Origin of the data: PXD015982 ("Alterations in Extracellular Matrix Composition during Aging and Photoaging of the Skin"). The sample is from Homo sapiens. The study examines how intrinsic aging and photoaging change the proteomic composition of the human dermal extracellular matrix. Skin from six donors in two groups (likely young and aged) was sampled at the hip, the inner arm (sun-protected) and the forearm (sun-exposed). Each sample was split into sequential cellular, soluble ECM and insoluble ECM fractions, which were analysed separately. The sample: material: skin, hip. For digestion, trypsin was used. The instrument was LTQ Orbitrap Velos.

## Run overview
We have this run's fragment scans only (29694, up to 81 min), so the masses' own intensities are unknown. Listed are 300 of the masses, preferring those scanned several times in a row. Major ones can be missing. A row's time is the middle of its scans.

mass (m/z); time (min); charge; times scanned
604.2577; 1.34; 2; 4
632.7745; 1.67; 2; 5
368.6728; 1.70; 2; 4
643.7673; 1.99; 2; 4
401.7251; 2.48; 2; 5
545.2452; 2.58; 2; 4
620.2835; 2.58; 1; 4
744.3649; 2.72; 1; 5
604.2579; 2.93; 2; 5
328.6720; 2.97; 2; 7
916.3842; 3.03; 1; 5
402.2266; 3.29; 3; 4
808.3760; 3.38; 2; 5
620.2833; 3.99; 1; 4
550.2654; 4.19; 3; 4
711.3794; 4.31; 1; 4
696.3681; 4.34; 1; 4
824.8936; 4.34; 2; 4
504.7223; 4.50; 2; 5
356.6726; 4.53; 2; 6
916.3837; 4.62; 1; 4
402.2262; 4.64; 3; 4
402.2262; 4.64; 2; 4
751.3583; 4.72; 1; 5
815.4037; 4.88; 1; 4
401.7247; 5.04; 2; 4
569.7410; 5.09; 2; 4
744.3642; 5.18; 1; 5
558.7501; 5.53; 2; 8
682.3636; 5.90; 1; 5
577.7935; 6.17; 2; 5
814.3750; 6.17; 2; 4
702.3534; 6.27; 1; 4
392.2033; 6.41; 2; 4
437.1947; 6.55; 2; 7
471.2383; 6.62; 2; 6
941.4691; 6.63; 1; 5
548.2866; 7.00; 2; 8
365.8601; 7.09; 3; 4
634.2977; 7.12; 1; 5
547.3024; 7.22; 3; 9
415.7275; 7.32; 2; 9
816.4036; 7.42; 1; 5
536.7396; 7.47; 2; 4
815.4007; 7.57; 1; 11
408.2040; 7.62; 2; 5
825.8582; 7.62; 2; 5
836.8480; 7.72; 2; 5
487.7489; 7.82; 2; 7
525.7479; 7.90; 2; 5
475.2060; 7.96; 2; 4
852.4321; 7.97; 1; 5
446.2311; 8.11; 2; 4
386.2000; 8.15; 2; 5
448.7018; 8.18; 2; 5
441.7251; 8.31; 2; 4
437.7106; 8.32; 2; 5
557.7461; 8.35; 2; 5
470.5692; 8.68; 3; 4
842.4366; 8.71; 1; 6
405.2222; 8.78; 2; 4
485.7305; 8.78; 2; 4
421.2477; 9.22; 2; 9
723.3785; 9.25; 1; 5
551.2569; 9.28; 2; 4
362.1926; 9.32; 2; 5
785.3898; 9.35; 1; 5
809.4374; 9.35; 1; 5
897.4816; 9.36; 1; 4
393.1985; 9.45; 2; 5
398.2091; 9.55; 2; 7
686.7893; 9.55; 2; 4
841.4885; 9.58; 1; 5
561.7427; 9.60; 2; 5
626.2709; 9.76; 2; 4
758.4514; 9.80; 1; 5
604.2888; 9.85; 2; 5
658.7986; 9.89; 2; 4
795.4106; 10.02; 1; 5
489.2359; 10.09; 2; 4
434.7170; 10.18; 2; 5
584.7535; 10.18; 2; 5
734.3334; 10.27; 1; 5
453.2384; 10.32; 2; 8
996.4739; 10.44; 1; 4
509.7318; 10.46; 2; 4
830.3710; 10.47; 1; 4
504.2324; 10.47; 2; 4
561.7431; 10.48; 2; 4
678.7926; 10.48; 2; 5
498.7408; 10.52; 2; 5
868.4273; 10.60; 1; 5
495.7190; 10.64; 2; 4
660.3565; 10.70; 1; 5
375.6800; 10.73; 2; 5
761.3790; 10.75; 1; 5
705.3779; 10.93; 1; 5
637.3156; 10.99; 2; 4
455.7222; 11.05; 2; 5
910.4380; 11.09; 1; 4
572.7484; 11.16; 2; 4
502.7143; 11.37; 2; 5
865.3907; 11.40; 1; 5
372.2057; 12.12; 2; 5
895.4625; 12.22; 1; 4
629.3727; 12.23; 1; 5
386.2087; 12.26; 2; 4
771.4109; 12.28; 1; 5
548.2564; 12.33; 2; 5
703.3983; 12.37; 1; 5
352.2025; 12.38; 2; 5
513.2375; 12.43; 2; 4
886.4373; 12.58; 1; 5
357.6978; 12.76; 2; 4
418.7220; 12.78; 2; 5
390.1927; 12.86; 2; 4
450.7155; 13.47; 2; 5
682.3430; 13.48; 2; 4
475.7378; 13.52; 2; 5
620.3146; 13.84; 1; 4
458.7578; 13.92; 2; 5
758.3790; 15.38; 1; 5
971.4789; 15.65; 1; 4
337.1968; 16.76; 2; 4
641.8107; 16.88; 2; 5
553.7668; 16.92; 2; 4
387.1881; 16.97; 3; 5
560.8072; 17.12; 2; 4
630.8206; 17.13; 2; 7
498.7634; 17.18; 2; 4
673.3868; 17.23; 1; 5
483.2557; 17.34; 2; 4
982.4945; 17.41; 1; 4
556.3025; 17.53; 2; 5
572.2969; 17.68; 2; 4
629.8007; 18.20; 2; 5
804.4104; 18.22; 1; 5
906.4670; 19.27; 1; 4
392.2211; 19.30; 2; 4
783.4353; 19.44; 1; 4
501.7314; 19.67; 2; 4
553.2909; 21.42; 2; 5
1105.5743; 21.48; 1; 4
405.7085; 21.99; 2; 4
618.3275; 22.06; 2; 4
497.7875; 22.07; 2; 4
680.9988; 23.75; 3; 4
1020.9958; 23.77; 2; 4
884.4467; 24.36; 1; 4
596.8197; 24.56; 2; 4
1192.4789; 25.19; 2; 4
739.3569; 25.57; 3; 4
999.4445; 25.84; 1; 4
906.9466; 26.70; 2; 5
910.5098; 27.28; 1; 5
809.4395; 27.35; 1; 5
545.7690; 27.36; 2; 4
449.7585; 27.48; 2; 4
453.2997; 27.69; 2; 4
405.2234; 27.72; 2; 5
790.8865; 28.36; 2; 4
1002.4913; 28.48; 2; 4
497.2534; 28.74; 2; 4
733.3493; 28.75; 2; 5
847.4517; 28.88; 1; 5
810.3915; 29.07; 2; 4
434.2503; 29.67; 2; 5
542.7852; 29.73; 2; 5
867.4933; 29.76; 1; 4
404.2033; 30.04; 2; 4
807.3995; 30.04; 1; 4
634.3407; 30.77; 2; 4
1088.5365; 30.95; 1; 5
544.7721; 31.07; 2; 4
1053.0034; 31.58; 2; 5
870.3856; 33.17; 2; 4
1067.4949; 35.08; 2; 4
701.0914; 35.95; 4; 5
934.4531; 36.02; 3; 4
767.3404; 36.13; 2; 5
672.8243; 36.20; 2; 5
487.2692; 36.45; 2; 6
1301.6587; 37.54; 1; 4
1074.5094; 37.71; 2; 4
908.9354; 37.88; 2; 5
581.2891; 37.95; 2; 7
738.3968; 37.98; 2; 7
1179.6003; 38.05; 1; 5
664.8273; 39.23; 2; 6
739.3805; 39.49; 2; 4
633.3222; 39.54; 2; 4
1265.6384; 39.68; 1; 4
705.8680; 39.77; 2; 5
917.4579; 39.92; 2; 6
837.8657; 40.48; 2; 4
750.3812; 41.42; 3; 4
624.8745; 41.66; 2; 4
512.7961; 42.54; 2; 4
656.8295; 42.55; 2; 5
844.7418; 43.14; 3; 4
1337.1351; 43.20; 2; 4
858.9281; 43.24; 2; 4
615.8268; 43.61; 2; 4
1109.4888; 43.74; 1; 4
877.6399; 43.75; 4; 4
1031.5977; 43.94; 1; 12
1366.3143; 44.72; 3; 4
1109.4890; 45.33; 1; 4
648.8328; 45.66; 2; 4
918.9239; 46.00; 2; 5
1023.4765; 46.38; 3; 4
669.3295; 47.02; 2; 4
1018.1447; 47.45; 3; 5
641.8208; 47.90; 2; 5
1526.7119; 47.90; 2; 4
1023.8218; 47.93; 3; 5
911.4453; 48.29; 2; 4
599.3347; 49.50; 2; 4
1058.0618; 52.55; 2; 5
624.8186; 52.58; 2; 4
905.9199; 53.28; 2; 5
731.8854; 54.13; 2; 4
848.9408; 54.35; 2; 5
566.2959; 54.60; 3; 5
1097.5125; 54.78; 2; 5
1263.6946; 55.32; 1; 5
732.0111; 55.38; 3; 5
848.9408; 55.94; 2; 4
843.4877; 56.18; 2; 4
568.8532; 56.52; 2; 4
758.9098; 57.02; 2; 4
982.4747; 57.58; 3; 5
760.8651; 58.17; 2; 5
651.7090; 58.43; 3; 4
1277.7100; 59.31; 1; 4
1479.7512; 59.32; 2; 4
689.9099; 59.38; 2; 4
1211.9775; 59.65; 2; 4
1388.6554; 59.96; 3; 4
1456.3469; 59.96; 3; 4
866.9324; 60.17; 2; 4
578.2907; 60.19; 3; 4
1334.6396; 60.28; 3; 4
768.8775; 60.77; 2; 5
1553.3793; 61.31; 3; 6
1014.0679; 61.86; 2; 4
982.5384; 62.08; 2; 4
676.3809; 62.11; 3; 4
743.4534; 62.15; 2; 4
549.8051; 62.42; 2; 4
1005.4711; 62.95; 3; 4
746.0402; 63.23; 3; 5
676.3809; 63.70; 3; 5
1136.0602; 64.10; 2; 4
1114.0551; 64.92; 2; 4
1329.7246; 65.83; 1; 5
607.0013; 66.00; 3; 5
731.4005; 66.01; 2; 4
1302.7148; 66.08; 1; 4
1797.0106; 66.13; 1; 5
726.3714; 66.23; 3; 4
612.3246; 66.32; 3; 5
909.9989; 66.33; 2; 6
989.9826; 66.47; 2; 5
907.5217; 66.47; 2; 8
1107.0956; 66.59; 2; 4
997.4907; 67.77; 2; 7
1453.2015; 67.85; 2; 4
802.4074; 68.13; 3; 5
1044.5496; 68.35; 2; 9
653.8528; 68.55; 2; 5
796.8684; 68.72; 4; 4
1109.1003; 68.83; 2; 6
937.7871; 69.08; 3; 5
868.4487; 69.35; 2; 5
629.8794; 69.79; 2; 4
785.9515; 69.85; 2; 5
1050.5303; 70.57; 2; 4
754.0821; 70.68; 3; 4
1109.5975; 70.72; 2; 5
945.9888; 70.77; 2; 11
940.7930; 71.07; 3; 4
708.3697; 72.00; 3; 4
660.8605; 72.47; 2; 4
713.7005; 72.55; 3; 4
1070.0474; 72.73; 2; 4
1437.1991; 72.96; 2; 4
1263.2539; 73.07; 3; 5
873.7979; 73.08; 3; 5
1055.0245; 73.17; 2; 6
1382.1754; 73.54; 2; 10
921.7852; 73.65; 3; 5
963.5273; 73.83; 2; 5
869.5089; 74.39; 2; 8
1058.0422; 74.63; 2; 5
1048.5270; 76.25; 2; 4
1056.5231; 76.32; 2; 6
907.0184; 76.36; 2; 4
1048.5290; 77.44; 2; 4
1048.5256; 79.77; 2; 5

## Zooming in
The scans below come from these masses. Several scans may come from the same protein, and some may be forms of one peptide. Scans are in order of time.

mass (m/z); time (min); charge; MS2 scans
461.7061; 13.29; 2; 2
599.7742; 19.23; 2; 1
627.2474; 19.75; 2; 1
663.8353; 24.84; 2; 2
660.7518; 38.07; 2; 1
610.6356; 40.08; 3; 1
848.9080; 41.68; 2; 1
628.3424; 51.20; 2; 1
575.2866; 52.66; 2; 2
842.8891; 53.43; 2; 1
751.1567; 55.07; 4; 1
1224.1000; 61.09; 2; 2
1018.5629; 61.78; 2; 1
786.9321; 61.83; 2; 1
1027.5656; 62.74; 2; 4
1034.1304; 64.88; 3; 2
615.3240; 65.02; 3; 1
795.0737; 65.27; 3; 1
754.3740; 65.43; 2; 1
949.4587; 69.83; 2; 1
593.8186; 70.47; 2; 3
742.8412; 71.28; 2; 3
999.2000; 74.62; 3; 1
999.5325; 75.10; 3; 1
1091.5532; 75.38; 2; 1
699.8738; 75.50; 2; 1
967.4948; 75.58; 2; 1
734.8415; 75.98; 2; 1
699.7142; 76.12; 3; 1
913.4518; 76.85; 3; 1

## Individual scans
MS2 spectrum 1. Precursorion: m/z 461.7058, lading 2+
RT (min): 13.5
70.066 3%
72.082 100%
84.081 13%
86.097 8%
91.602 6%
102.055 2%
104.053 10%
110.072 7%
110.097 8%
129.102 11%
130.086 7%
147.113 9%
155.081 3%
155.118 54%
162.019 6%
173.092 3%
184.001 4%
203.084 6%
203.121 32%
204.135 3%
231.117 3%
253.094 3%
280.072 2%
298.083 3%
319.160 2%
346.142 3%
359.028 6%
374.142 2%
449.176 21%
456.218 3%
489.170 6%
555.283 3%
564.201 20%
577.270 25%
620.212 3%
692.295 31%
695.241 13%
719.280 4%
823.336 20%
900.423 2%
Peak annotations: {"V immonium": 72.082, "K-NH3 immonium": 84.081, "M immonium": 104.053, "H immonium": 110.072, "y1-H2O": 129.102, "y1-NH3": 130.086, "y1": 147.113, "a2": 203.121, "y2": 204.135, "b2": 231.117, "int(HD)": 253.094, "y3": 319.160, "int(D(na)VH)": 374.142, "b4-H2O": 449.176, "y4": 456.218, "int(D(na)VHD)": 489.170, "y5": 555.283, "y6": 692.295, "b6": 719.280, "y7": 823.336}
Peptide matches:
* VMDVHDGK, carrying a sodium ion in place of a proton (+21.982 Da) at an undetermined site, probability 90%

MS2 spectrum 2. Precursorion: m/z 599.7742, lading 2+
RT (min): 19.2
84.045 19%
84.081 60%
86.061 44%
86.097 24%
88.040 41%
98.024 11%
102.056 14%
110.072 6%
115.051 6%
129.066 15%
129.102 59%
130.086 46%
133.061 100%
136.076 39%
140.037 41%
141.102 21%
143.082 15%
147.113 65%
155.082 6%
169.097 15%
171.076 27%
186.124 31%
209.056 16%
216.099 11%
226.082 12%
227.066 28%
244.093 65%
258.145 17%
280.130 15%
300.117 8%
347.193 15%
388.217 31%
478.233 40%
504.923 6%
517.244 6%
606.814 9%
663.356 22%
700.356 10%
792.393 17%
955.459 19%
Peak annotations: {"E-H2O immonium": 84.045, "K-NH3 immonium": 84.081, "a1": 88.040, "E immonium": 102.056, "y1-H2O": 129.102, "y1-NH3": 130.086, "Y immonium": 136.076, "y1": 147.113, "a2": 216.099, "b2-H2O": 226.082, "b2-NH3": 227.066, "b2": 244.093, "y2-H2O": 258.145, "y3": 347.193, "y4": 478.233, "int(EK(cam)MA)": 517.244, "y5": 663.356, "y6": 792.393, "y7": 955.459}
Peptide matches:
* DQYEK(cam)MAEK, probability 75%

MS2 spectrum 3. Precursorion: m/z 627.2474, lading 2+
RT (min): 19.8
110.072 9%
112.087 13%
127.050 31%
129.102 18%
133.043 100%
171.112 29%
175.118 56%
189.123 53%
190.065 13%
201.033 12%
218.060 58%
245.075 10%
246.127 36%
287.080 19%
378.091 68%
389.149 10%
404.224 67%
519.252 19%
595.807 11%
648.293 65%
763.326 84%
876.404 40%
Peak annotations: {"R-NH3 immonium": 112.087, "a1": 133.043, "y1": 175.118, "a2": 190.065, "b2": 218.060, "int(DE)": 245.075, "b3": 378.091, "int(C(cam)LD)": 389.149, "y3": 404.224, "y4": 519.252, "y5": 648.293, "y6": 763.326, "y7": 876.404}
Peptide matches:
* C(cam)GC(cam)LDEDTQR, probability 99%

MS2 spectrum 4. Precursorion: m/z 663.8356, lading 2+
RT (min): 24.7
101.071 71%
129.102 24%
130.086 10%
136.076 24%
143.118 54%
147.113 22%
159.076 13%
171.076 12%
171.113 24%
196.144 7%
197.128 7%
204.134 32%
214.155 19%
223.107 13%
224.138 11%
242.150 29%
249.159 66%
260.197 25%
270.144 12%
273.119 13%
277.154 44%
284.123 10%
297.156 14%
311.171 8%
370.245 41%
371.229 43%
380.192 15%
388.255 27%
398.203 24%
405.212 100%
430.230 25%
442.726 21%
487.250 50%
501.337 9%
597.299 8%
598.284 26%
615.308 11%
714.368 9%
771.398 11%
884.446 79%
Peak annotations: {"Q immonium": 101.071, "y1-H2O": 129.102, "y1-NH3": 130.086, "a2": 143.118, "y1": 147.113, "b2": 171.113, "y2": 204.134, "int(P(ox)GV)": 270.144, "int(TGN)": 273.119, "int(GPE)": 284.123, "b4-H2O": 311.171, "int(P(ox)GVQ)": 398.203, "y4": 430.230, "y9++": 442.726, "y5": 487.250, "y6-H2O": 597.299, "y6-NH3": 598.284, "y6": 615.308, "y8": 771.398, "y9": 884.446}
Peptide matches:
* GLTGNP(ox)GVQGPEGK, probability 90%

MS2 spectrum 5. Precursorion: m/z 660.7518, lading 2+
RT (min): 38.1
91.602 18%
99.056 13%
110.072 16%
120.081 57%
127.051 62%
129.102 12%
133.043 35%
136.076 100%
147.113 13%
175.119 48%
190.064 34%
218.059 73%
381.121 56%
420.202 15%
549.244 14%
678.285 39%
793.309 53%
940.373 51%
Peak annotations: {"F immonium": 120.081, "a1": 133.043, "Y immonium": 136.076, "y1": 175.119, "a2": 190.064, "b2": 218.059, "b3": 381.121, "y3": 420.202, "y4": 549.244, "y5": 678.285, "y6": 793.309, "y7": 940.373}
Peptide matches:
* C(cam)GYFDEEMNR, probability 99%

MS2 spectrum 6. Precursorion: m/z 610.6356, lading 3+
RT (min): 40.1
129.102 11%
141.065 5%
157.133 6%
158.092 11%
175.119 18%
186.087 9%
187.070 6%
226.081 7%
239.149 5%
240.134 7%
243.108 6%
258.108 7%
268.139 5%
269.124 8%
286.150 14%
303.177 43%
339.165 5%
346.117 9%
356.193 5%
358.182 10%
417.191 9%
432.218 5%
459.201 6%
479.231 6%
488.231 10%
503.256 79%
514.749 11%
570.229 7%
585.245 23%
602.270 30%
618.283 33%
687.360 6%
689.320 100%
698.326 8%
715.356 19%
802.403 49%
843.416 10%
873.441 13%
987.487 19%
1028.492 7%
Peak annotations: {"y1-NH3": 158.092, "y1": 175.119, "int(AN)": 186.087, "int(AD)": 187.070, "b2-H2O": 239.149, "b2-NH3": 240.134, "int(QN)": 243.108, "int(EQ)": 258.108, "y2-NH3": 286.150, "y2": 303.177, "int(C(cam)AN)": 346.117, "int(NLQ)": 356.193, "b6++": 358.182, "b3": 417.191, "y3": 432.218, "int(C(cam)ANL)": 459.201, "b8++": 479.231, "b4": 488.231, "y4": 503.256, "b9++": 514.749, "b5-NH3": 585.245, "b5": 602.270, "y5": 618.283, "a6": 687.360, "y6": 689.320, "b6-NH3": 698.326, "b6": 715.356, "y7": 802.403, "b7": 843.416, "y8": 873.441, "y9": 987.487, "b9": 1028.492}
Peptide matches:
* KQC(cam)ANLQNAIADAEQR, probability 99%

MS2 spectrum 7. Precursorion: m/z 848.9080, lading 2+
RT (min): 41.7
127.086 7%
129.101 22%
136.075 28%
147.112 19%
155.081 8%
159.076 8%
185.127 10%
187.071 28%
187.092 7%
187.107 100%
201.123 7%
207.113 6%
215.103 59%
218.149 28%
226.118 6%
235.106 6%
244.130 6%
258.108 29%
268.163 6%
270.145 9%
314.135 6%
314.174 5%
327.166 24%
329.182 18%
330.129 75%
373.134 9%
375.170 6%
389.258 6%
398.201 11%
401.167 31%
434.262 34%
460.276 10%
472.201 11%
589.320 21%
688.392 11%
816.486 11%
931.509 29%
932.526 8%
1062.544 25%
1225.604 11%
Peak annotations: {"y1-H2O": 129.101, "Y immonium": 136.075, "y1": 147.112, "int(DA-CO)": 159.076, "int(DA)": 187.071, "a2": 187.107, "y2-NH3": 201.123, "int(AY-CO)": 207.113, "b2": 215.103, "y2": 218.149, "int(AY)": 235.106, "int(N(deam)K)": 244.130, "int(DAA)": 258.108, "int(LEA)": 314.174, "y3-H2O": 329.182, "b3": 330.129, "int(MN(deam)K)": 375.170, "b4": 401.167, "y4": 460.276, "b5": 472.201, "y5": 589.320, "y6": 688.392, "y7": 816.486, "y8": 931.509, "y9": 1062.544, "y10": 1225.604}
Peptide matches:
* DVDAAYMN(deam)KVELEAK, probability 99%

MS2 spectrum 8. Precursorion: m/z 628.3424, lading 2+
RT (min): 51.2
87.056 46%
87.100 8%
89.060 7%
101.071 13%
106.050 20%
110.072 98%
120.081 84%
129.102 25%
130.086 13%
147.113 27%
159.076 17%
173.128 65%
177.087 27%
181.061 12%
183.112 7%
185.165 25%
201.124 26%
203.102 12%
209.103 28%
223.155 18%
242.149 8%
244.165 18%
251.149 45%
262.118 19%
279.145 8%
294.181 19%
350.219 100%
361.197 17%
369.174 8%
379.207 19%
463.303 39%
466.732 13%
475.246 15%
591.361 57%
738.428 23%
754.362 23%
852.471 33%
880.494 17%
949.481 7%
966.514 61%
Peak annotations: {"N immonium": 87.056, "Q immonium": 101.071, "y1": 106.050, "H immonium": 110.072, "F immonium": 120.081, "y2-H2O": 159.076, "y2": 177.087, "a2": 185.165, "int(IH-CO)": 223.155, "int(LQ)": 242.149, "int(IH)": 251.149, "int(FN)": 262.118, "b3": 350.219, "int(HLQ)": 379.207, "b4": 463.303, "b8-NH3++": 475.246, "b5": 591.361, "b6": 738.428, "b7": 852.471, "b8-NH3": 949.481, "b8": 966.514}
Peptide matches:
* VIHLQFNNIAS, probability 99%

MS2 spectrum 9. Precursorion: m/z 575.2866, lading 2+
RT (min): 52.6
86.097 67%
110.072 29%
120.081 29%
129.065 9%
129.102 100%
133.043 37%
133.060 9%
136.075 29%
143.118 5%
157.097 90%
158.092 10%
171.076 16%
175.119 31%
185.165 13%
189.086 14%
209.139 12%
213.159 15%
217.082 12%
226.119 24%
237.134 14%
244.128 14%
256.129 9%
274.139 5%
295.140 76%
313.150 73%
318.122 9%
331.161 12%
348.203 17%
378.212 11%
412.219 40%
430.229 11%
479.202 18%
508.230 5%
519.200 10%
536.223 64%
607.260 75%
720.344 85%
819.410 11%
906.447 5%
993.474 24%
Peak annotations: {"L/I immonium": 86.097, "int(AG)": 129.065, "a1": 129.102, "C(cam) immonium": 133.043, "b1": 157.097, "y1-NH3": 158.092, "y1": 175.119, "int(VL-CO)": 185.165, "int(VL)": 213.159, "b2-H2O": 226.119, "b2": 244.128, "int(SSV-H2O)": 256.129, "int(SSV)": 274.139, "b3-H2O": 313.150, "y2-NH3": 318.122, "b3": 331.161, "b4-H2O": 412.219, "b4": 430.229, "y4": 479.202, "y5-NH3": 519.200, "y5": 536.223, "y6": 607.260, "y7": 720.344, "y8": 819.410, "y9": 906.447, "y10": 993.474}
Peptide matches:
* (carb)-ISSVLAGGSC(cam)R, probability 90%

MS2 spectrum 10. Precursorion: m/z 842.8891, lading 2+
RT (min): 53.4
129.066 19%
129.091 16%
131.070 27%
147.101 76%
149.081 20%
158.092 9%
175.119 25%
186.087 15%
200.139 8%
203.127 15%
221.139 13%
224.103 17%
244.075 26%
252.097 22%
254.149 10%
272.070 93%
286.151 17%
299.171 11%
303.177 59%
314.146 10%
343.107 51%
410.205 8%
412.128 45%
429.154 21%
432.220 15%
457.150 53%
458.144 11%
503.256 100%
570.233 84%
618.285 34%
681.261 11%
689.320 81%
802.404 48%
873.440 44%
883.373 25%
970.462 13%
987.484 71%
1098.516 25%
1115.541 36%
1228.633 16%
Compared with scan 6, the neutral mass is about 145.12 Da lighter. Shared peaks include that scan's y2, y3, y4, y5, y6, y7, y8 and y9. Shifted by that mass: scan 6's b3 to 272.070 (b2 here), b4 to 343.107 (b3 here), b5 to 457.150 (b4 here), b6 to 570.233 (b5 here), b9 to 883.373 (b8 here).
Peak annotations: {"y1-NH3": 158.092, "y1": 175.119, "int(AN)": 186.087, "a2": 244.075, "b2": 272.070, "y2-NH3": 286.151, "int(ANL)": 299.171, "y2": 303.177, "int(QNA)": 314.146, "b3": 343.107, "a4": 429.154, "y3": 432.220, "b4": 457.150, "y4": 503.256, "b5": 570.233, "y5": 618.285, "b6-NH3": 681.261, "y6": 689.320, "y7": 802.404, "y8": 873.440, "b8": 883.373, "y9-NH3": 970.462, "y9": 987.484, "y10-NH3": 1098.516, "y10": 1115.541, "y11": 1228.633}
Peptide matches:
* (pyro)-QC(cam)ANLQNAIADAEQR, probability 99%

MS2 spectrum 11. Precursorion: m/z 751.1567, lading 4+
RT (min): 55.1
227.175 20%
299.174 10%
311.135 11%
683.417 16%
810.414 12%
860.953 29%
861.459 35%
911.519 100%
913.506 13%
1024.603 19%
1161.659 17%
Peak annotations: {"b2": 227.175, "int(AQV)": 299.174, "y6": 683.417, "y15++": 860.953, "y15++ 13C": 861.459, "y8": 911.519, "y9": 1024.603, "y10": 1161.659}
Peptide matches:
* LLEAQVATGGIIDPTSHHHLPMPVAIQR, probability 60%

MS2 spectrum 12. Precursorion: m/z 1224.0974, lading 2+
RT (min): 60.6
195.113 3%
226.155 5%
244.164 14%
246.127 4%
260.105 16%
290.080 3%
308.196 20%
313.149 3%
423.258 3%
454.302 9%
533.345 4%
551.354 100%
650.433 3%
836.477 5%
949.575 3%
Peak annotations: {"int(PP)": 195.113, "y2-H2O": 226.155, "y2": 244.164, "b2": 260.105, "int(C(cam)E)": 290.080, "int(PPL)": 308.196, "y4": 454.302, "y5": 551.354, "y8": 836.477, "y9": 949.575}
Peptide matches:
* VC(cam)LSGSVYC(cam)EEVDIDAVPPLPK, probability 90%

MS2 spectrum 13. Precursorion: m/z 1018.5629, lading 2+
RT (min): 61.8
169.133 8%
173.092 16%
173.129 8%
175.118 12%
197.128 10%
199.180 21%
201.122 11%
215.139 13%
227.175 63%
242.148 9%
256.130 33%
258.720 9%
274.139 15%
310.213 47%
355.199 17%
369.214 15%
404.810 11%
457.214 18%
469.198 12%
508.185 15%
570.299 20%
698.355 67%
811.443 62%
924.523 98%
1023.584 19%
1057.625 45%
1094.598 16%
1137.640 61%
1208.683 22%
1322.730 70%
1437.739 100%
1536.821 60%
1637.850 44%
Peak annotations: {"int(TA)": 173.092, "int(TV-CO)": 173.129, "y1": 175.118, "int(LT-H2O)": 197.128, "a2": 199.180, "int(TV)": 201.122, "int(LT)": 215.139, "b2": 227.175, "int(LQ)": 242.148, "int(TAT-H2O)": 256.130, "int(TAT)": 274.139, "b3-H2O": 310.213, "y4": 457.214, "y5": 570.299, "y6": 698.355, "y7": 811.443, "y8": 924.523, "y9": 1023.584, "b11-H2O": 1094.598, "y10": 1137.640, "y11": 1208.683, "y12": 1322.730, "y13": 1437.739, "y14": 1536.821, "y15": 1637.850}
Peptide matches:
* ILTATVDNANVLLQID(-h2o)NAR, probability 85%

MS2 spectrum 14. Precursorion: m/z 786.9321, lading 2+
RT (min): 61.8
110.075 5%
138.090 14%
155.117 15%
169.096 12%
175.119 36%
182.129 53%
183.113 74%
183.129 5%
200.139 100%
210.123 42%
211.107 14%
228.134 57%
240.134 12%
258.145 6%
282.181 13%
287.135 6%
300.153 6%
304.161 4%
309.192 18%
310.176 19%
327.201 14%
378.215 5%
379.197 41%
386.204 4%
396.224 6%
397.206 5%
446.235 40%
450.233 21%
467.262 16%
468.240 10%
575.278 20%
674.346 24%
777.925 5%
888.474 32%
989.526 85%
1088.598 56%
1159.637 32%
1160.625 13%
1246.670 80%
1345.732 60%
Peak annotations: {"y1": 175.119, "a2": 200.139, "b2-H2O": 210.123, "b2-NH3": 211.107, "b2": 228.134, "int(VSA-H2O)": 240.134, "int(VSA)": 258.145, "y2-NH3": 287.135, "int(VEA)": 300.153, "y2": 304.161, "b3-H2O": 309.192, "b3-NH3": 310.176, "b3": 327.201, "b4-H2O": 396.224, "b4-NH3": 397.206, "y4": 446.235, "b5-H2O": 467.262, "b5-NH3": 468.240, "y5": 575.278, "y6": 674.346, "precursor-H2O++": 777.925, "y8": 888.474, "y9": 989.526, "y10": 1088.598, "y11": 1159.637, "y12": 1246.670, "y13": 1345.732}
Peptide matches:
* QVVSAVTTLVEAAER, probability 99%

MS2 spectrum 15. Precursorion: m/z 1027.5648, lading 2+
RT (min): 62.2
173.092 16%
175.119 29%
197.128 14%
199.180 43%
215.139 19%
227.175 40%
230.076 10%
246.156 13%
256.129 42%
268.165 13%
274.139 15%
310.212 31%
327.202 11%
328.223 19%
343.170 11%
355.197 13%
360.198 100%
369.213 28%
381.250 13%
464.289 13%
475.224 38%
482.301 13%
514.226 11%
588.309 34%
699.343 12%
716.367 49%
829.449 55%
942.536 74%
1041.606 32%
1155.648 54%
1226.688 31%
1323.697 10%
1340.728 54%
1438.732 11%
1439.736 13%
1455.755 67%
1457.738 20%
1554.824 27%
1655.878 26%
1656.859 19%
Relative to scan 13, this peptide measures about 18.00 Da heavier. Recurring here: that scan's b2 and y1. Shifted by that mass: that scan's y4 to 475.224, y5 to 588.309, y6 to 716.367, y7 to 829.449, y8 to 942.536.
Peak annotations: {"int(TA)": 173.092, "y1": 175.119, "int(LT-H2O)": 197.128, "a2": 199.180, "int(LT)": 215.139, "b2": 227.175, "int(DN)": 230.076, "y2": 246.156, "int(TAT-H2O)": 256.129, "int(TAT)": 274.139, "b3-H2O": 310.212, "int(NVL)": 327.202, "b3": 328.223, "y3-NH3": 343.170, "y3": 360.198, "b4-H2O": 381.250, "y4": 475.224, "b5-H2O": 482.301, "y5": 588.309, "y6-NH3": 699.343, "y6": 716.367, "y7": 829.449, "y8": 942.536, "y9": 1041.606, "y10": 1155.648, "y11": 1226.688, "y12-NH3": 1323.697, "y12": 1340.728, "y13-NH3": 1438.732, "y13-NH3 13C": 1439.736, "y13": 1455.755, "y14": 1554.824, "y15": 1655.878}
Peptide matches:
* ILTATVDNANVLLQIDNAR, probability 99%

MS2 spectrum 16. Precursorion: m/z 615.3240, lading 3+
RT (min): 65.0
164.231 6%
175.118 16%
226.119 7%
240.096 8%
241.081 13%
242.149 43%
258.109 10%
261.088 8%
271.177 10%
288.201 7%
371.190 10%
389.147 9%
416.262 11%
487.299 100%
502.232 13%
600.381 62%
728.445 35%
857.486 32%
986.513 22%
Peak annotations: {"y1": 175.118, "int(QE-H2O)": 240.096, "b2": 242.149, "int(QE)": 258.109, "int(EM)": 261.088, "y2-NH3": 271.177, "y2": 288.201, "b3": 371.190, "int(QEM)": 389.147, "y3": 416.262, "y4": 487.299, "b4": 502.232, "y5": 600.381, "y6": 728.445, "y7": 857.486, "y8": 986.513}
Peptide matches:
* IQEMIGSVEEQLAQLR, probability 99%

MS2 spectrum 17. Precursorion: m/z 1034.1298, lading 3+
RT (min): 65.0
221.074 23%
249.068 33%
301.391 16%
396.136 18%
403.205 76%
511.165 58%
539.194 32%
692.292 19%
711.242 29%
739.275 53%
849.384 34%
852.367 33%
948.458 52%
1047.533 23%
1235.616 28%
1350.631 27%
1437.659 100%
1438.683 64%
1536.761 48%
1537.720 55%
Peak annotations: {"y3": 403.205, "b4": 539.194, "b6": 739.275, "y7": 849.384, "b7": 852.367, "y8": 948.458, "y9": 1047.533, "y11": 1235.616, "y12": 1350.631, "y13": 1437.659, "y14": 1536.761}
Peptide matches:
* M(ox)FFD(-h2o)AELSQMQTHVSDTSVVLSMDNNR, probability 35%

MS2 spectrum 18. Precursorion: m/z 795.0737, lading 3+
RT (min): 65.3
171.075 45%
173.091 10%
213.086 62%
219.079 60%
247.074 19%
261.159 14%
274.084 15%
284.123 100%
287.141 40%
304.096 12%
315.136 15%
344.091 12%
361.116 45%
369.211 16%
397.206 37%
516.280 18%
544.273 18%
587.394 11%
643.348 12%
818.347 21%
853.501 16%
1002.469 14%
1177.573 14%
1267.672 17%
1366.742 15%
Peak annotations: none made
Peptide matches: unknown

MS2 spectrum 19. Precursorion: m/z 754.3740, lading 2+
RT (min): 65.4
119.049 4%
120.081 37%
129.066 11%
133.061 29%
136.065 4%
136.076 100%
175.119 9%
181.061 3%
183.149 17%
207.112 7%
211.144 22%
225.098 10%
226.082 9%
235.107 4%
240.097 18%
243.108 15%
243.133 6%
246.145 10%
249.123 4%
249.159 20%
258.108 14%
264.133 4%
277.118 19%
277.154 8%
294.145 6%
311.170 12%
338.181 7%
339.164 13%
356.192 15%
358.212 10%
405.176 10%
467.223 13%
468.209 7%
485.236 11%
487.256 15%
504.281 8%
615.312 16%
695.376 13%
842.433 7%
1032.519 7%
Peak annotations: {"F immonium": 120.081, "y1": 133.061, "Y immonium": 136.076, "int(PL-CO)": 183.149, "int(PL)": 211.144, "b2-H2O": 225.098, "b2-NH3": 226.082, "int(EQ-H2O)": 240.097, "b2": 243.108, "int(LE)": 243.133, "y2": 246.145, "int(FE-CO)": 249.123, "int(YI-CO)": 249.159, "int(EQ)": 258.108, "int(FE)": 277.118, "int(YI)": 277.154, "b3-H2O": 338.181, "b3-NH3": 339.164, "b3": 356.192, "int(PLF)": 358.212, "int(FEQ)": 405.176, "b4-H2O": 467.223, "b4-NH3": 468.209, "b4": 485.236, "int(EPLF)": 487.256, "int(PLFEQ)": 615.312, "b6": 695.376, "b7": 842.433}
Peptide matches:
* QNLEPLFEQYIN, probability 99%

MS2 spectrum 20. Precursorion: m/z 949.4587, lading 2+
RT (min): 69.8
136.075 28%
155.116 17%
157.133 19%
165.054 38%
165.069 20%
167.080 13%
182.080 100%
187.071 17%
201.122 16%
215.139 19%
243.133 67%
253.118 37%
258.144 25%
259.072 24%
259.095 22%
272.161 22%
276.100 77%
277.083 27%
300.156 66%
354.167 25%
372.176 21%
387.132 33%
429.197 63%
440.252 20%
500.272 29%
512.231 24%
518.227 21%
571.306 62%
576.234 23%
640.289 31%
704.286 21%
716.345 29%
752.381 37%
Peak annotations: {"Y immonium": 136.075, "y1": 182.080, "b2": 187.071, "y2": 253.118, "a3": 272.161, "b3": 300.156, "int(EEL-H2O)": 354.167, "int(EEL)": 372.176, "b4": 429.197, "int(LKEE)": 500.272, "b5-CH4SO": 512.231, "int(LEM(ox)Q)": 518.227, "b5": 576.234, "b6-CH4SO": 640.289, "b6": 704.286, "y6": 752.381}
Peptide matches:
* ADLEM(ox)QIESLKEELAY, probability 99%

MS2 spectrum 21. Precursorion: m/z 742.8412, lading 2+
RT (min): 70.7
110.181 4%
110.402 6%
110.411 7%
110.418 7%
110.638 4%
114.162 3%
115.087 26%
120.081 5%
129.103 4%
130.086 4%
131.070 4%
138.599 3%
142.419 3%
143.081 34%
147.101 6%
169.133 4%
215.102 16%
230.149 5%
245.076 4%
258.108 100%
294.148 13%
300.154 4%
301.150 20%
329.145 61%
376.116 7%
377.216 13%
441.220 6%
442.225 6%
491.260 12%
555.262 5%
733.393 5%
Peak annotations: {"a1": 115.087, "F immonium": 120.081, "y1-H2O": 129.103, "y1-NH3": 130.086, "b1": 143.081, "y2-CH4SO": 230.149, "int(DE)": 245.076, "b2": 258.108, "y2": 294.148, "int(DAL)": 300.154, "a3": 301.150, "b3": 329.145, "int(MDE)": 376.116, "y3-CH4SO": 377.216, "y3": 441.220, "b4": 442.225, "y4-CH4SO": 491.260, "y4": 555.262}
Peptide matches:
* (carb)-VDALMDEINFM(ox)K, probability 90%

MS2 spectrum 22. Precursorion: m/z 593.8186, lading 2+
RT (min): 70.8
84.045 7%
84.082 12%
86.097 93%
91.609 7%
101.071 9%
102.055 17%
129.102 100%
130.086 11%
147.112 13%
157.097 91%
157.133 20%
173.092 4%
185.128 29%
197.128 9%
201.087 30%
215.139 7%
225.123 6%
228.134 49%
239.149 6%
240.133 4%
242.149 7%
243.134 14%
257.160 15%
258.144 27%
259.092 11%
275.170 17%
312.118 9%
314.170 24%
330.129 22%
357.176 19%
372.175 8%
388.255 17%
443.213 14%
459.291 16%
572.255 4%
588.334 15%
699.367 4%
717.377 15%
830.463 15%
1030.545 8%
Peak annotations: {"E-H2O immonium": 84.045, "K-NH3 immonium": 84.082, "L/I immonium": 86.097, "Q immonium": 101.071, "E immonium": 102.055, "a1": 129.102, "y1-NH3": 130.086, "y1": 147.112, "b1": 157.097, "int(AL-CO)": 157.133, "int(AE-CO)": 173.092, "int(AL)": 185.128, "int(AE)": 201.087, "int(EL-CO)": 215.139, "int(EL-H2O)": 225.123, "b2": 228.134, "int(LQ)": 242.149, "int(EL)": 243.134, "y2-H2O": 257.160, "y2-NH3": 258.144, "int(EE)": 259.092, "y2": 275.170, "int(EEA-H2O)": 312.118, "int(AEL)": 314.170, "int(EEA)": 330.129, "b3": 357.176, "int(ELE)": 372.175, "y3": 388.255, "int(AELE)": 443.213, "y4": 459.291, "y5": 588.334, "y6-H2O": 699.367, "y6": 717.377, "y7": 830.463, "y9": 1030.545}
Peptide matches:
* (carb)-LAELEEALQK, probability 90%

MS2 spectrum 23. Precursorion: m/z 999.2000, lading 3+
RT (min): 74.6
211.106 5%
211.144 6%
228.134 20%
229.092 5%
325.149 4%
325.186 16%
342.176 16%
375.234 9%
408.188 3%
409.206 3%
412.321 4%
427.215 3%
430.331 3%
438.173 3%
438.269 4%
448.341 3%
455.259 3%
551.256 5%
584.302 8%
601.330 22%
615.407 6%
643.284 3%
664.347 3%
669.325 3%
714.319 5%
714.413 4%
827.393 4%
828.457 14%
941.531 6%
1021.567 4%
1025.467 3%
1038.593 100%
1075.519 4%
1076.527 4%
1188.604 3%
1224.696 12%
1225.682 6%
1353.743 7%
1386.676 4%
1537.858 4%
Peak annotations: {"b2-NH3": 211.106, "int(PL)": 211.144, "b2": 228.134, "int(NN)": 229.092, "b3-NH3": 325.149, "int(PLN)": 325.186, "b3": 342.176, "y3": 375.234, "int(LPES)": 427.215, "int(DHNA)": 438.173, "int(PLNL)": 438.269, "b4": 455.259, "y5-NH3": 584.302, "y5": 601.330, "y6": 714.413, "y7": 828.457, "y9-NH3": 1021.567, "y9": 1038.593, "y11": 1224.696, "y12": 1353.743, "y14": 1537.858}
Peptide matches:
* LNNLTFLYLDHNALESVPLNLPESLR, probability 90%

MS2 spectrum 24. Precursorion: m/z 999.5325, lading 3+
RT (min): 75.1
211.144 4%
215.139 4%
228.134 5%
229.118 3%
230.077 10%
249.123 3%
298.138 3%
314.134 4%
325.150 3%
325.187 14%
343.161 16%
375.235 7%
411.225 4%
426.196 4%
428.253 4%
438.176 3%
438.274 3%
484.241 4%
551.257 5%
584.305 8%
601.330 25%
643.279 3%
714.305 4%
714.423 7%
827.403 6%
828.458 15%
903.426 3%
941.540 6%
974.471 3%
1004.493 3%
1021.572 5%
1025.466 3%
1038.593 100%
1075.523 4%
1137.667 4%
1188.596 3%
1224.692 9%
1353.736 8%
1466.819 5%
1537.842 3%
Against scan 23, this peptide measures about 1.00 Da heavier. Recurring here: that scan's b2, y3, y5, y7, y9, y11 and y12.
Peak annotations: {"int(PL)": 211.144, "int(LT)": 215.139, "b2": 228.134, "int(N(deam)L)": 229.118, "int(NN(deam))": 230.077, "int(TF)": 249.123, "int(PES)": 314.134, "b3-H2O": 325.150, "int(PLN)": 325.187, "b3": 343.161, "y3": 375.235, "int(DHNA)": 438.176, "int(PLNL)": 438.274, "y5-NH3": 584.305, "y5": 601.330, "y7": 828.458, "y8": 941.540, "y9-NH3": 1021.572, "y9": 1038.593, "y10": 1137.667, "y11": 1224.692, "y12": 1353.736, "y13": 1466.819}
Peptide matches:
* LNN(deam)LTFLYLDHNALESVPLNLPESLR, probability 65%
* LN(deam)NLTFLYLDHNALESVPLNLPESLR, probability 20%
* LNNLTFLYLDHNALESVPLNLPESLR picked at isotope +1, probability 10%

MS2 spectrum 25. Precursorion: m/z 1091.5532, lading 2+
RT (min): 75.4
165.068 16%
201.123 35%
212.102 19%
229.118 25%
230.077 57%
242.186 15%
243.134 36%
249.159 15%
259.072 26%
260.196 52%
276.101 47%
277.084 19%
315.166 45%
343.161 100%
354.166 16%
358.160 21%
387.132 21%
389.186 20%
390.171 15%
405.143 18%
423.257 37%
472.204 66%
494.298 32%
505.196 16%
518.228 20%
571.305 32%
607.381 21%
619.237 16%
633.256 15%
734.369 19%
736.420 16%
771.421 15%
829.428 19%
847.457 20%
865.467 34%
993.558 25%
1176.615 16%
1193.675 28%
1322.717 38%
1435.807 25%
Peak annotations: {"int(SL)": 201.123, "int(DL)": 229.118, "b2": 230.077, "y2-H2O": 242.186, "int(LE)": 243.134, "int(EM(ox)-H2O)": 259.072, "y2": 260.196, "int(M(ox)Q)": 276.101, "int(EM(ox))": 277.084, "a3": 315.166, "b3": 343.161, "int(DLE)": 358.160, "int(EM(ox)Q-H2O)": 387.132, "int(M(ox)QI)": 389.186, "int(LEM(ox))": 390.171, "int(EM(ox)Q)": 405.143, "y3": 423.257, "b4": 472.204, "y4": 494.298, "int(DLEM(ox))": 505.196, "int(LEM(ox)Q)": 518.228, "y5": 607.381, "b5": 619.237, "y6": 736.420, "y7-H2O": 847.457, "y7": 865.467, "y8": 993.558, "y10": 1193.675, "y11": 1322.717, "y12": 1435.807}
Peptide matches:
* (carb)-ADLEM(ox)QIESLKEELAYLK, probability 90%

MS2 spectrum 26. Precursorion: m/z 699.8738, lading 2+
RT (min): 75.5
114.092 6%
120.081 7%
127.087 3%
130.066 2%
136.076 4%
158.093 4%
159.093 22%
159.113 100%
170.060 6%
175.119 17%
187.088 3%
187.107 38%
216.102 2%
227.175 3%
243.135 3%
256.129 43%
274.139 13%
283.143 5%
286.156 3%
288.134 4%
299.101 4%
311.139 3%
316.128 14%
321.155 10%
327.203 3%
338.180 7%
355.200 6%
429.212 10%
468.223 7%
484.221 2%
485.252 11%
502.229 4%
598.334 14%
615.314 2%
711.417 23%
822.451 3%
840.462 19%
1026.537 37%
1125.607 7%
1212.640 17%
Peak annotations: {"F immonium": 120.081, "Y immonium": 136.076, "y1-NH3": 158.093, "W immonium": 159.093, "a2": 159.113, "y1": 175.119, "b2": 187.107, "int(LL)": 227.175, "int(EL)": 243.135, "b3-H2O": 256.129, "b3": 274.139, "int(FY-CO)": 283.143, "int(VW)": 286.156, "int(WE-CO)": 288.134, "int(FY)": 311.139, "int(WE)": 316.128, "y2-NH3": 321.155, "y2": 338.180, "b4-H2O": 355.200, "int(WEL)": 429.212, "y3-NH3": 468.223, "y3": 485.252, "int(SVWE)": 502.229, "y4": 598.334, "y5": 711.417, "y6-H2O": 822.451, "y6": 840.462, "y7": 1026.537, "y8": 1125.607, "y9": 1212.640}
Peptide matches:
* SVSVWELLFYR, probability 99%

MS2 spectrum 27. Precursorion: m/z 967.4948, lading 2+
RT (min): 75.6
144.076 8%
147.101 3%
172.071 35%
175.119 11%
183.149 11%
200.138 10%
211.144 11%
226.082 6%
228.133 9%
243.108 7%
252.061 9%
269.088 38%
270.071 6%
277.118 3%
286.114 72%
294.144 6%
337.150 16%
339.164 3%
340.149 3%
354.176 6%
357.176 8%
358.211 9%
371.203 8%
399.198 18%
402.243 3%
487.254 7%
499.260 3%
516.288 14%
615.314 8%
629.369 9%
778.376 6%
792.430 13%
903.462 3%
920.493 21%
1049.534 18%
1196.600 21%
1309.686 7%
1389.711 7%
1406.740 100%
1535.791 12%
Peak annotations: {"a1": 144.076, "b1": 172.071, "y1": 175.119, "int(PL-CO)": 183.149, "int(NL-CO)": 200.138, "int(PL)": 211.144, "int(NL)": 228.133, "b2-NH3": 269.088, "int(FE)": 277.118, "b2": 286.114, "int(NLE-H2O)": 339.164, "int(NLE)": 357.176, "int(PLF)": 358.211, "a3": 371.203, "b3": 399.198, "y3": 402.243, "int(EPLF)": 487.254, "y4-NH3": 499.260, "y4": 516.288, "int(PLFEQ)": 615.314, "y5": 629.369, "int(PLFEQY)": 778.376, "y6": 792.430, "y7-NH3": 903.462, "y7": 920.493, "y8": 1049.534, "y9": 1196.600, "y10": 1309.686, "y11-NH3": 1389.711, "y11": 1406.740, "y12": 1535.791}
Peptide matches:
* (carb)-QNLEPLFEQYINNLR, probability 90%

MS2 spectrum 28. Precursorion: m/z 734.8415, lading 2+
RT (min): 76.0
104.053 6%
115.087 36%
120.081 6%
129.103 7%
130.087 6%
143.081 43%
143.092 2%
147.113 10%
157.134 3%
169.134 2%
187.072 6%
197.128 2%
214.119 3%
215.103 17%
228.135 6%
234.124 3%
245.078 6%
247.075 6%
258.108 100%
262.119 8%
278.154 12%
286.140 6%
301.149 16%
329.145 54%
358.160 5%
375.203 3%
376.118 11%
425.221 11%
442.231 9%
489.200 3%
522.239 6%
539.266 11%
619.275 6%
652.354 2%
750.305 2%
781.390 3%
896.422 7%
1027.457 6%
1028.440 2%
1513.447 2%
Relative to scan 21, the neutral mass is about 16.00 Da lighter. Recurring here: scan 21's b1, b2, b3 and b4. Moved by the same mass: scan 21's y2 to 278.154, y3 to 425.221, y4 to 539.266.
Peak annotations: {"M immonium": 104.053, "a1": 115.087, "F immonium": 120.081, "y1-H2O": 129.103, "y1-NH3": 130.087, "b1": 143.081, "y1": 147.113, "int(DA)": 187.072, "int(IN)": 228.135, "int(NF-CO)": 234.124, "int(DE)": 245.078, "int(MD)": 247.075, "b2": 258.108, "int(NF)": 262.119, "y2": 278.154, "a3": 301.149, "b3": 329.145, "int(DEI)": 358.160, "int(INF)": 375.203, "int(MDE)": 376.118, "y3": 425.221, "b4": 442.231, "int(LMDE)": 489.200, "y4-NH3": 522.239, "y4": 539.266, "y5": 652.354, "y6": 781.390, "y7": 896.422, "y8": 1027.457}
Peptide matches:
* (carb)-VDALMDEINFMK, probability 85%

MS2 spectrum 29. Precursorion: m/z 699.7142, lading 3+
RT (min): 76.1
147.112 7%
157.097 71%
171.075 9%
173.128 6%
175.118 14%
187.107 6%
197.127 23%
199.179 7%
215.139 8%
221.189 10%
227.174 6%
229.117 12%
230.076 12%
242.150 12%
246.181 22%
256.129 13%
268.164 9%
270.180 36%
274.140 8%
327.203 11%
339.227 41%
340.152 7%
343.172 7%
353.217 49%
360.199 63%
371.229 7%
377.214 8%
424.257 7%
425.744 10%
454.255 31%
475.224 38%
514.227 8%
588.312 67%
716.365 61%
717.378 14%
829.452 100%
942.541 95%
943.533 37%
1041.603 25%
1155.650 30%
Compared with scan 15, this peptide measures about 43.01 Da heavier. Shared peaks include that scan's y3, y4, y5, y6, y7, y8, y9 and y10. Shifted by that mass: scan 15's b2 to 270.180, b3 to 371.229.
Peak annotations: {"b1": 157.097, "y1": 175.118, "int(LT-H2O)": 197.127, "int(LL-CO)": 199.179, "int(LT)": 215.139, "int(LL)": 227.174, "int(ID)": 229.117, "int(DN)": 230.076, "int(LQ)": 242.150, "int(TAT-H2O)": 256.129, "b2": 270.180, "int(TAT)": 274.140, "int(NVL)": 327.203, "y3-NH3": 343.172, "b3-H2O": 353.217, "y3": 360.199, "b3": 371.229, "b4-H2O": 424.257, "y4": 475.224, "y5": 588.312, "y6": 716.365, "y7": 829.452, "y8": 942.541, "y9": 1041.603, "y10": 1155.650}
Peptide matches:
* (carb)-ILTATVDNANVLLQIDNAR, probability 90%

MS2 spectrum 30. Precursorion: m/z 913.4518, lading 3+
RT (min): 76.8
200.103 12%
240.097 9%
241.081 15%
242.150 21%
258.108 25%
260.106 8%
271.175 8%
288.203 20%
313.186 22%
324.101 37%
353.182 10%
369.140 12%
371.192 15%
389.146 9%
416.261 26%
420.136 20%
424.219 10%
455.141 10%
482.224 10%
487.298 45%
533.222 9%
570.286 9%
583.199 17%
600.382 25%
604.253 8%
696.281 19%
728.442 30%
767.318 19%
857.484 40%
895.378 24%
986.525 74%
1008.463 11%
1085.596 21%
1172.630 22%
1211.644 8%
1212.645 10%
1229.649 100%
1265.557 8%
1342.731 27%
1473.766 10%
Compared with scan 16, the neutral mass is about 894.38 Da heavier. Shared peaks include that scan's y2, y3, y4, y5, y6, y7 and y8. Moved by the same mass: scan 16's b3 to 1265.557 (b10 here).
Peak annotations: {"int(AQ)": 200.103, "int(QE-H2O)": 240.097, "int(QL)": 242.150, "int(QE)": 258.108, "int(MQ)": 260.106, "y2-NH3": 271.175, "y2": 288.203, "int(QLA)": 313.186, "b2": 324.101, "int(IQE-H2O)": 353.182, "int(IQE)": 371.192, "int(QEM)": 389.146, "y3": 416.261, "int(C(cam)MQ)": 420.136, "b3": 455.141, "y4": 487.298, "int(C(cam)MQL)": 533.222, "b4": 583.199, "y5": 600.382, "b5": 696.281, "y6": 728.442, "b6": 767.318, "y7": 857.484, "b7": 895.378, "y8": 986.525, "b8": 1008.463, "y9": 1085.596, "y10": 1172.630, "y11-H2O": 1211.644, "y11-H2O 13C": 1212.645, "y11": 1229.649, "b10": 1265.557, "y12": 1342.731, "y13": 1473.766}
Peptide matches:
* YC(cam)MQLAQIQEMIGSVEEQLAQLR, probability 99%

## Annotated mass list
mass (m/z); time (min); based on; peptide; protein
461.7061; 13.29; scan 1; VMDVHDGK, carrying a sodium ion in place of a proton (+21.982 Da) at an undetermined site; KRT14 (or a close relative)
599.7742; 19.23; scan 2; DQYEK(cam)MAEK (uncertain); KRT14 (or a close relative), if the peptide is right
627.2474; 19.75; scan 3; C(cam)GC(cam)LDEDTQR; EPPK1
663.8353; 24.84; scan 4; GLTGNP(ox)GVQGPEGK; COL5A2
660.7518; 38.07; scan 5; C(cam)GYFDEEMNR; EPPK1
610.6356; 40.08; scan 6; KQC(cam)ANLQNAIADAEQR; KRT5 (or a close relative)
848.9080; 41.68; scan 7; DVDAAYMN(deam)KVELEAK; KRT5 (or a close relative)
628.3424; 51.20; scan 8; VIHLQFNNIAS; OGN
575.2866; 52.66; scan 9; (carb)-ISSVLAGGSC(cam)R; KRT14 (or a close relative)
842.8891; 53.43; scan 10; (pyro)-QC(cam)ANLQNAIADAEQR; KRT5 (or a close relative)
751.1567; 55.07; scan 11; LLEAQVATGGIIDPTSHHHLPMPVAIQR (uncertain); EPPK1, if the peptide is right
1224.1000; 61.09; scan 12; VC(cam)LSGSVYC(cam)EEVDIDAVPPLPK; OGN
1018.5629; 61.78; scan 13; ILTATVDNANVLLQID(-h2o)NAR; KRT14 (or a close relative)
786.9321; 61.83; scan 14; QVVSAVTTLVEAAER; EPPK1
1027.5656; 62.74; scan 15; ILTATVDNANVLLQIDNAR; KRT14 (or a close relative)
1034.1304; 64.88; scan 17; M(ox)FFD(-h2o)AELSQMQTHVSDTSVVLSMDNNR (only a guess); KRT5 (or a close relative), if the peptide is right
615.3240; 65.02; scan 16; IQEMIGSVEEQLAQLR; KRT14 (or a close relative)
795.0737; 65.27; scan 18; unlabelled; -
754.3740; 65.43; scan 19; QNLEPLFEQYIN; KRT5 (or a close relative)
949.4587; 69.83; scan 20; ADLEM(ox)QIESLKEELAY; KRT14 (or a close relative)
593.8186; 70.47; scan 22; (carb)-LAELEEALQK; KRT5 (or a close relative)
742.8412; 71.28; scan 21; (carb)-VDALMDEINFM(ox)K; KRT5 (or a close relative)
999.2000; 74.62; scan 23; LNNLTFLYLDHNALESVPLNLPESLR; OGN
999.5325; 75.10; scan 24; LNN(deam)LTFLYLDHNALESVPLNLPESLR (modification uncertain); OGN
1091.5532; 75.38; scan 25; (carb)-ADLEM(ox)QIESLKEELAYLK; KRT14 (or a close relative)
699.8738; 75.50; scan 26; SVSVWELLFYR; EPPK1
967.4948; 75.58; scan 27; (carb)-QNLEPLFEQYINNLR; KRT5 (or a close relative)
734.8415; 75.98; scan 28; (carb)-VDALMDEINFMK; KRT5 (or a close relative)
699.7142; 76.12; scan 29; (carb)-ILTATVDNANVLLQIDNAR; KRT14 (or a close relative)
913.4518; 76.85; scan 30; YC(cam)MQLAQIQEMIGSVEEQLAQLR; KRT14 (or a close relative)

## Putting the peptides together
- Scans 1, 9, 13, 15, 16, 20, 25, 29 and 30: 7 peptides of Keratin, type I cytoskeletal 14 (KRT14, P02533). These scans cover residues 31-41, 176-194, 233-250, 366-388 and 452-459 of its 472 residues. 1 of the peptides could also come from a close relative. Scan 2 may belong here too.
- Scans 3, 5, 14 and 26: 4 peptides of Epiplakin (EPPK1, P58107). These scans cover residues 421-430, 1500-1514, 1707-1716 and 2451-2461 of its 5088 residues. Scan 11 may belong here too.
- Scans 6, 7, 10, 19, 21, 22, 27 and 28: 7 peptides of Keratin, type II cytoskeletal 5 (KRT5, P13647). These scans cover residues 213-227, 278-304, 405-420 and 432-441 of its 590 residues. 3 of the peptides could also come from a close relative. Scan 17 may belong here too.
- Scans 8, 12, 23 and 24: 3 peptides of Mimecan (OGN, P20774). These scans cover residues 98-119 and 212-248 of its 298 residues.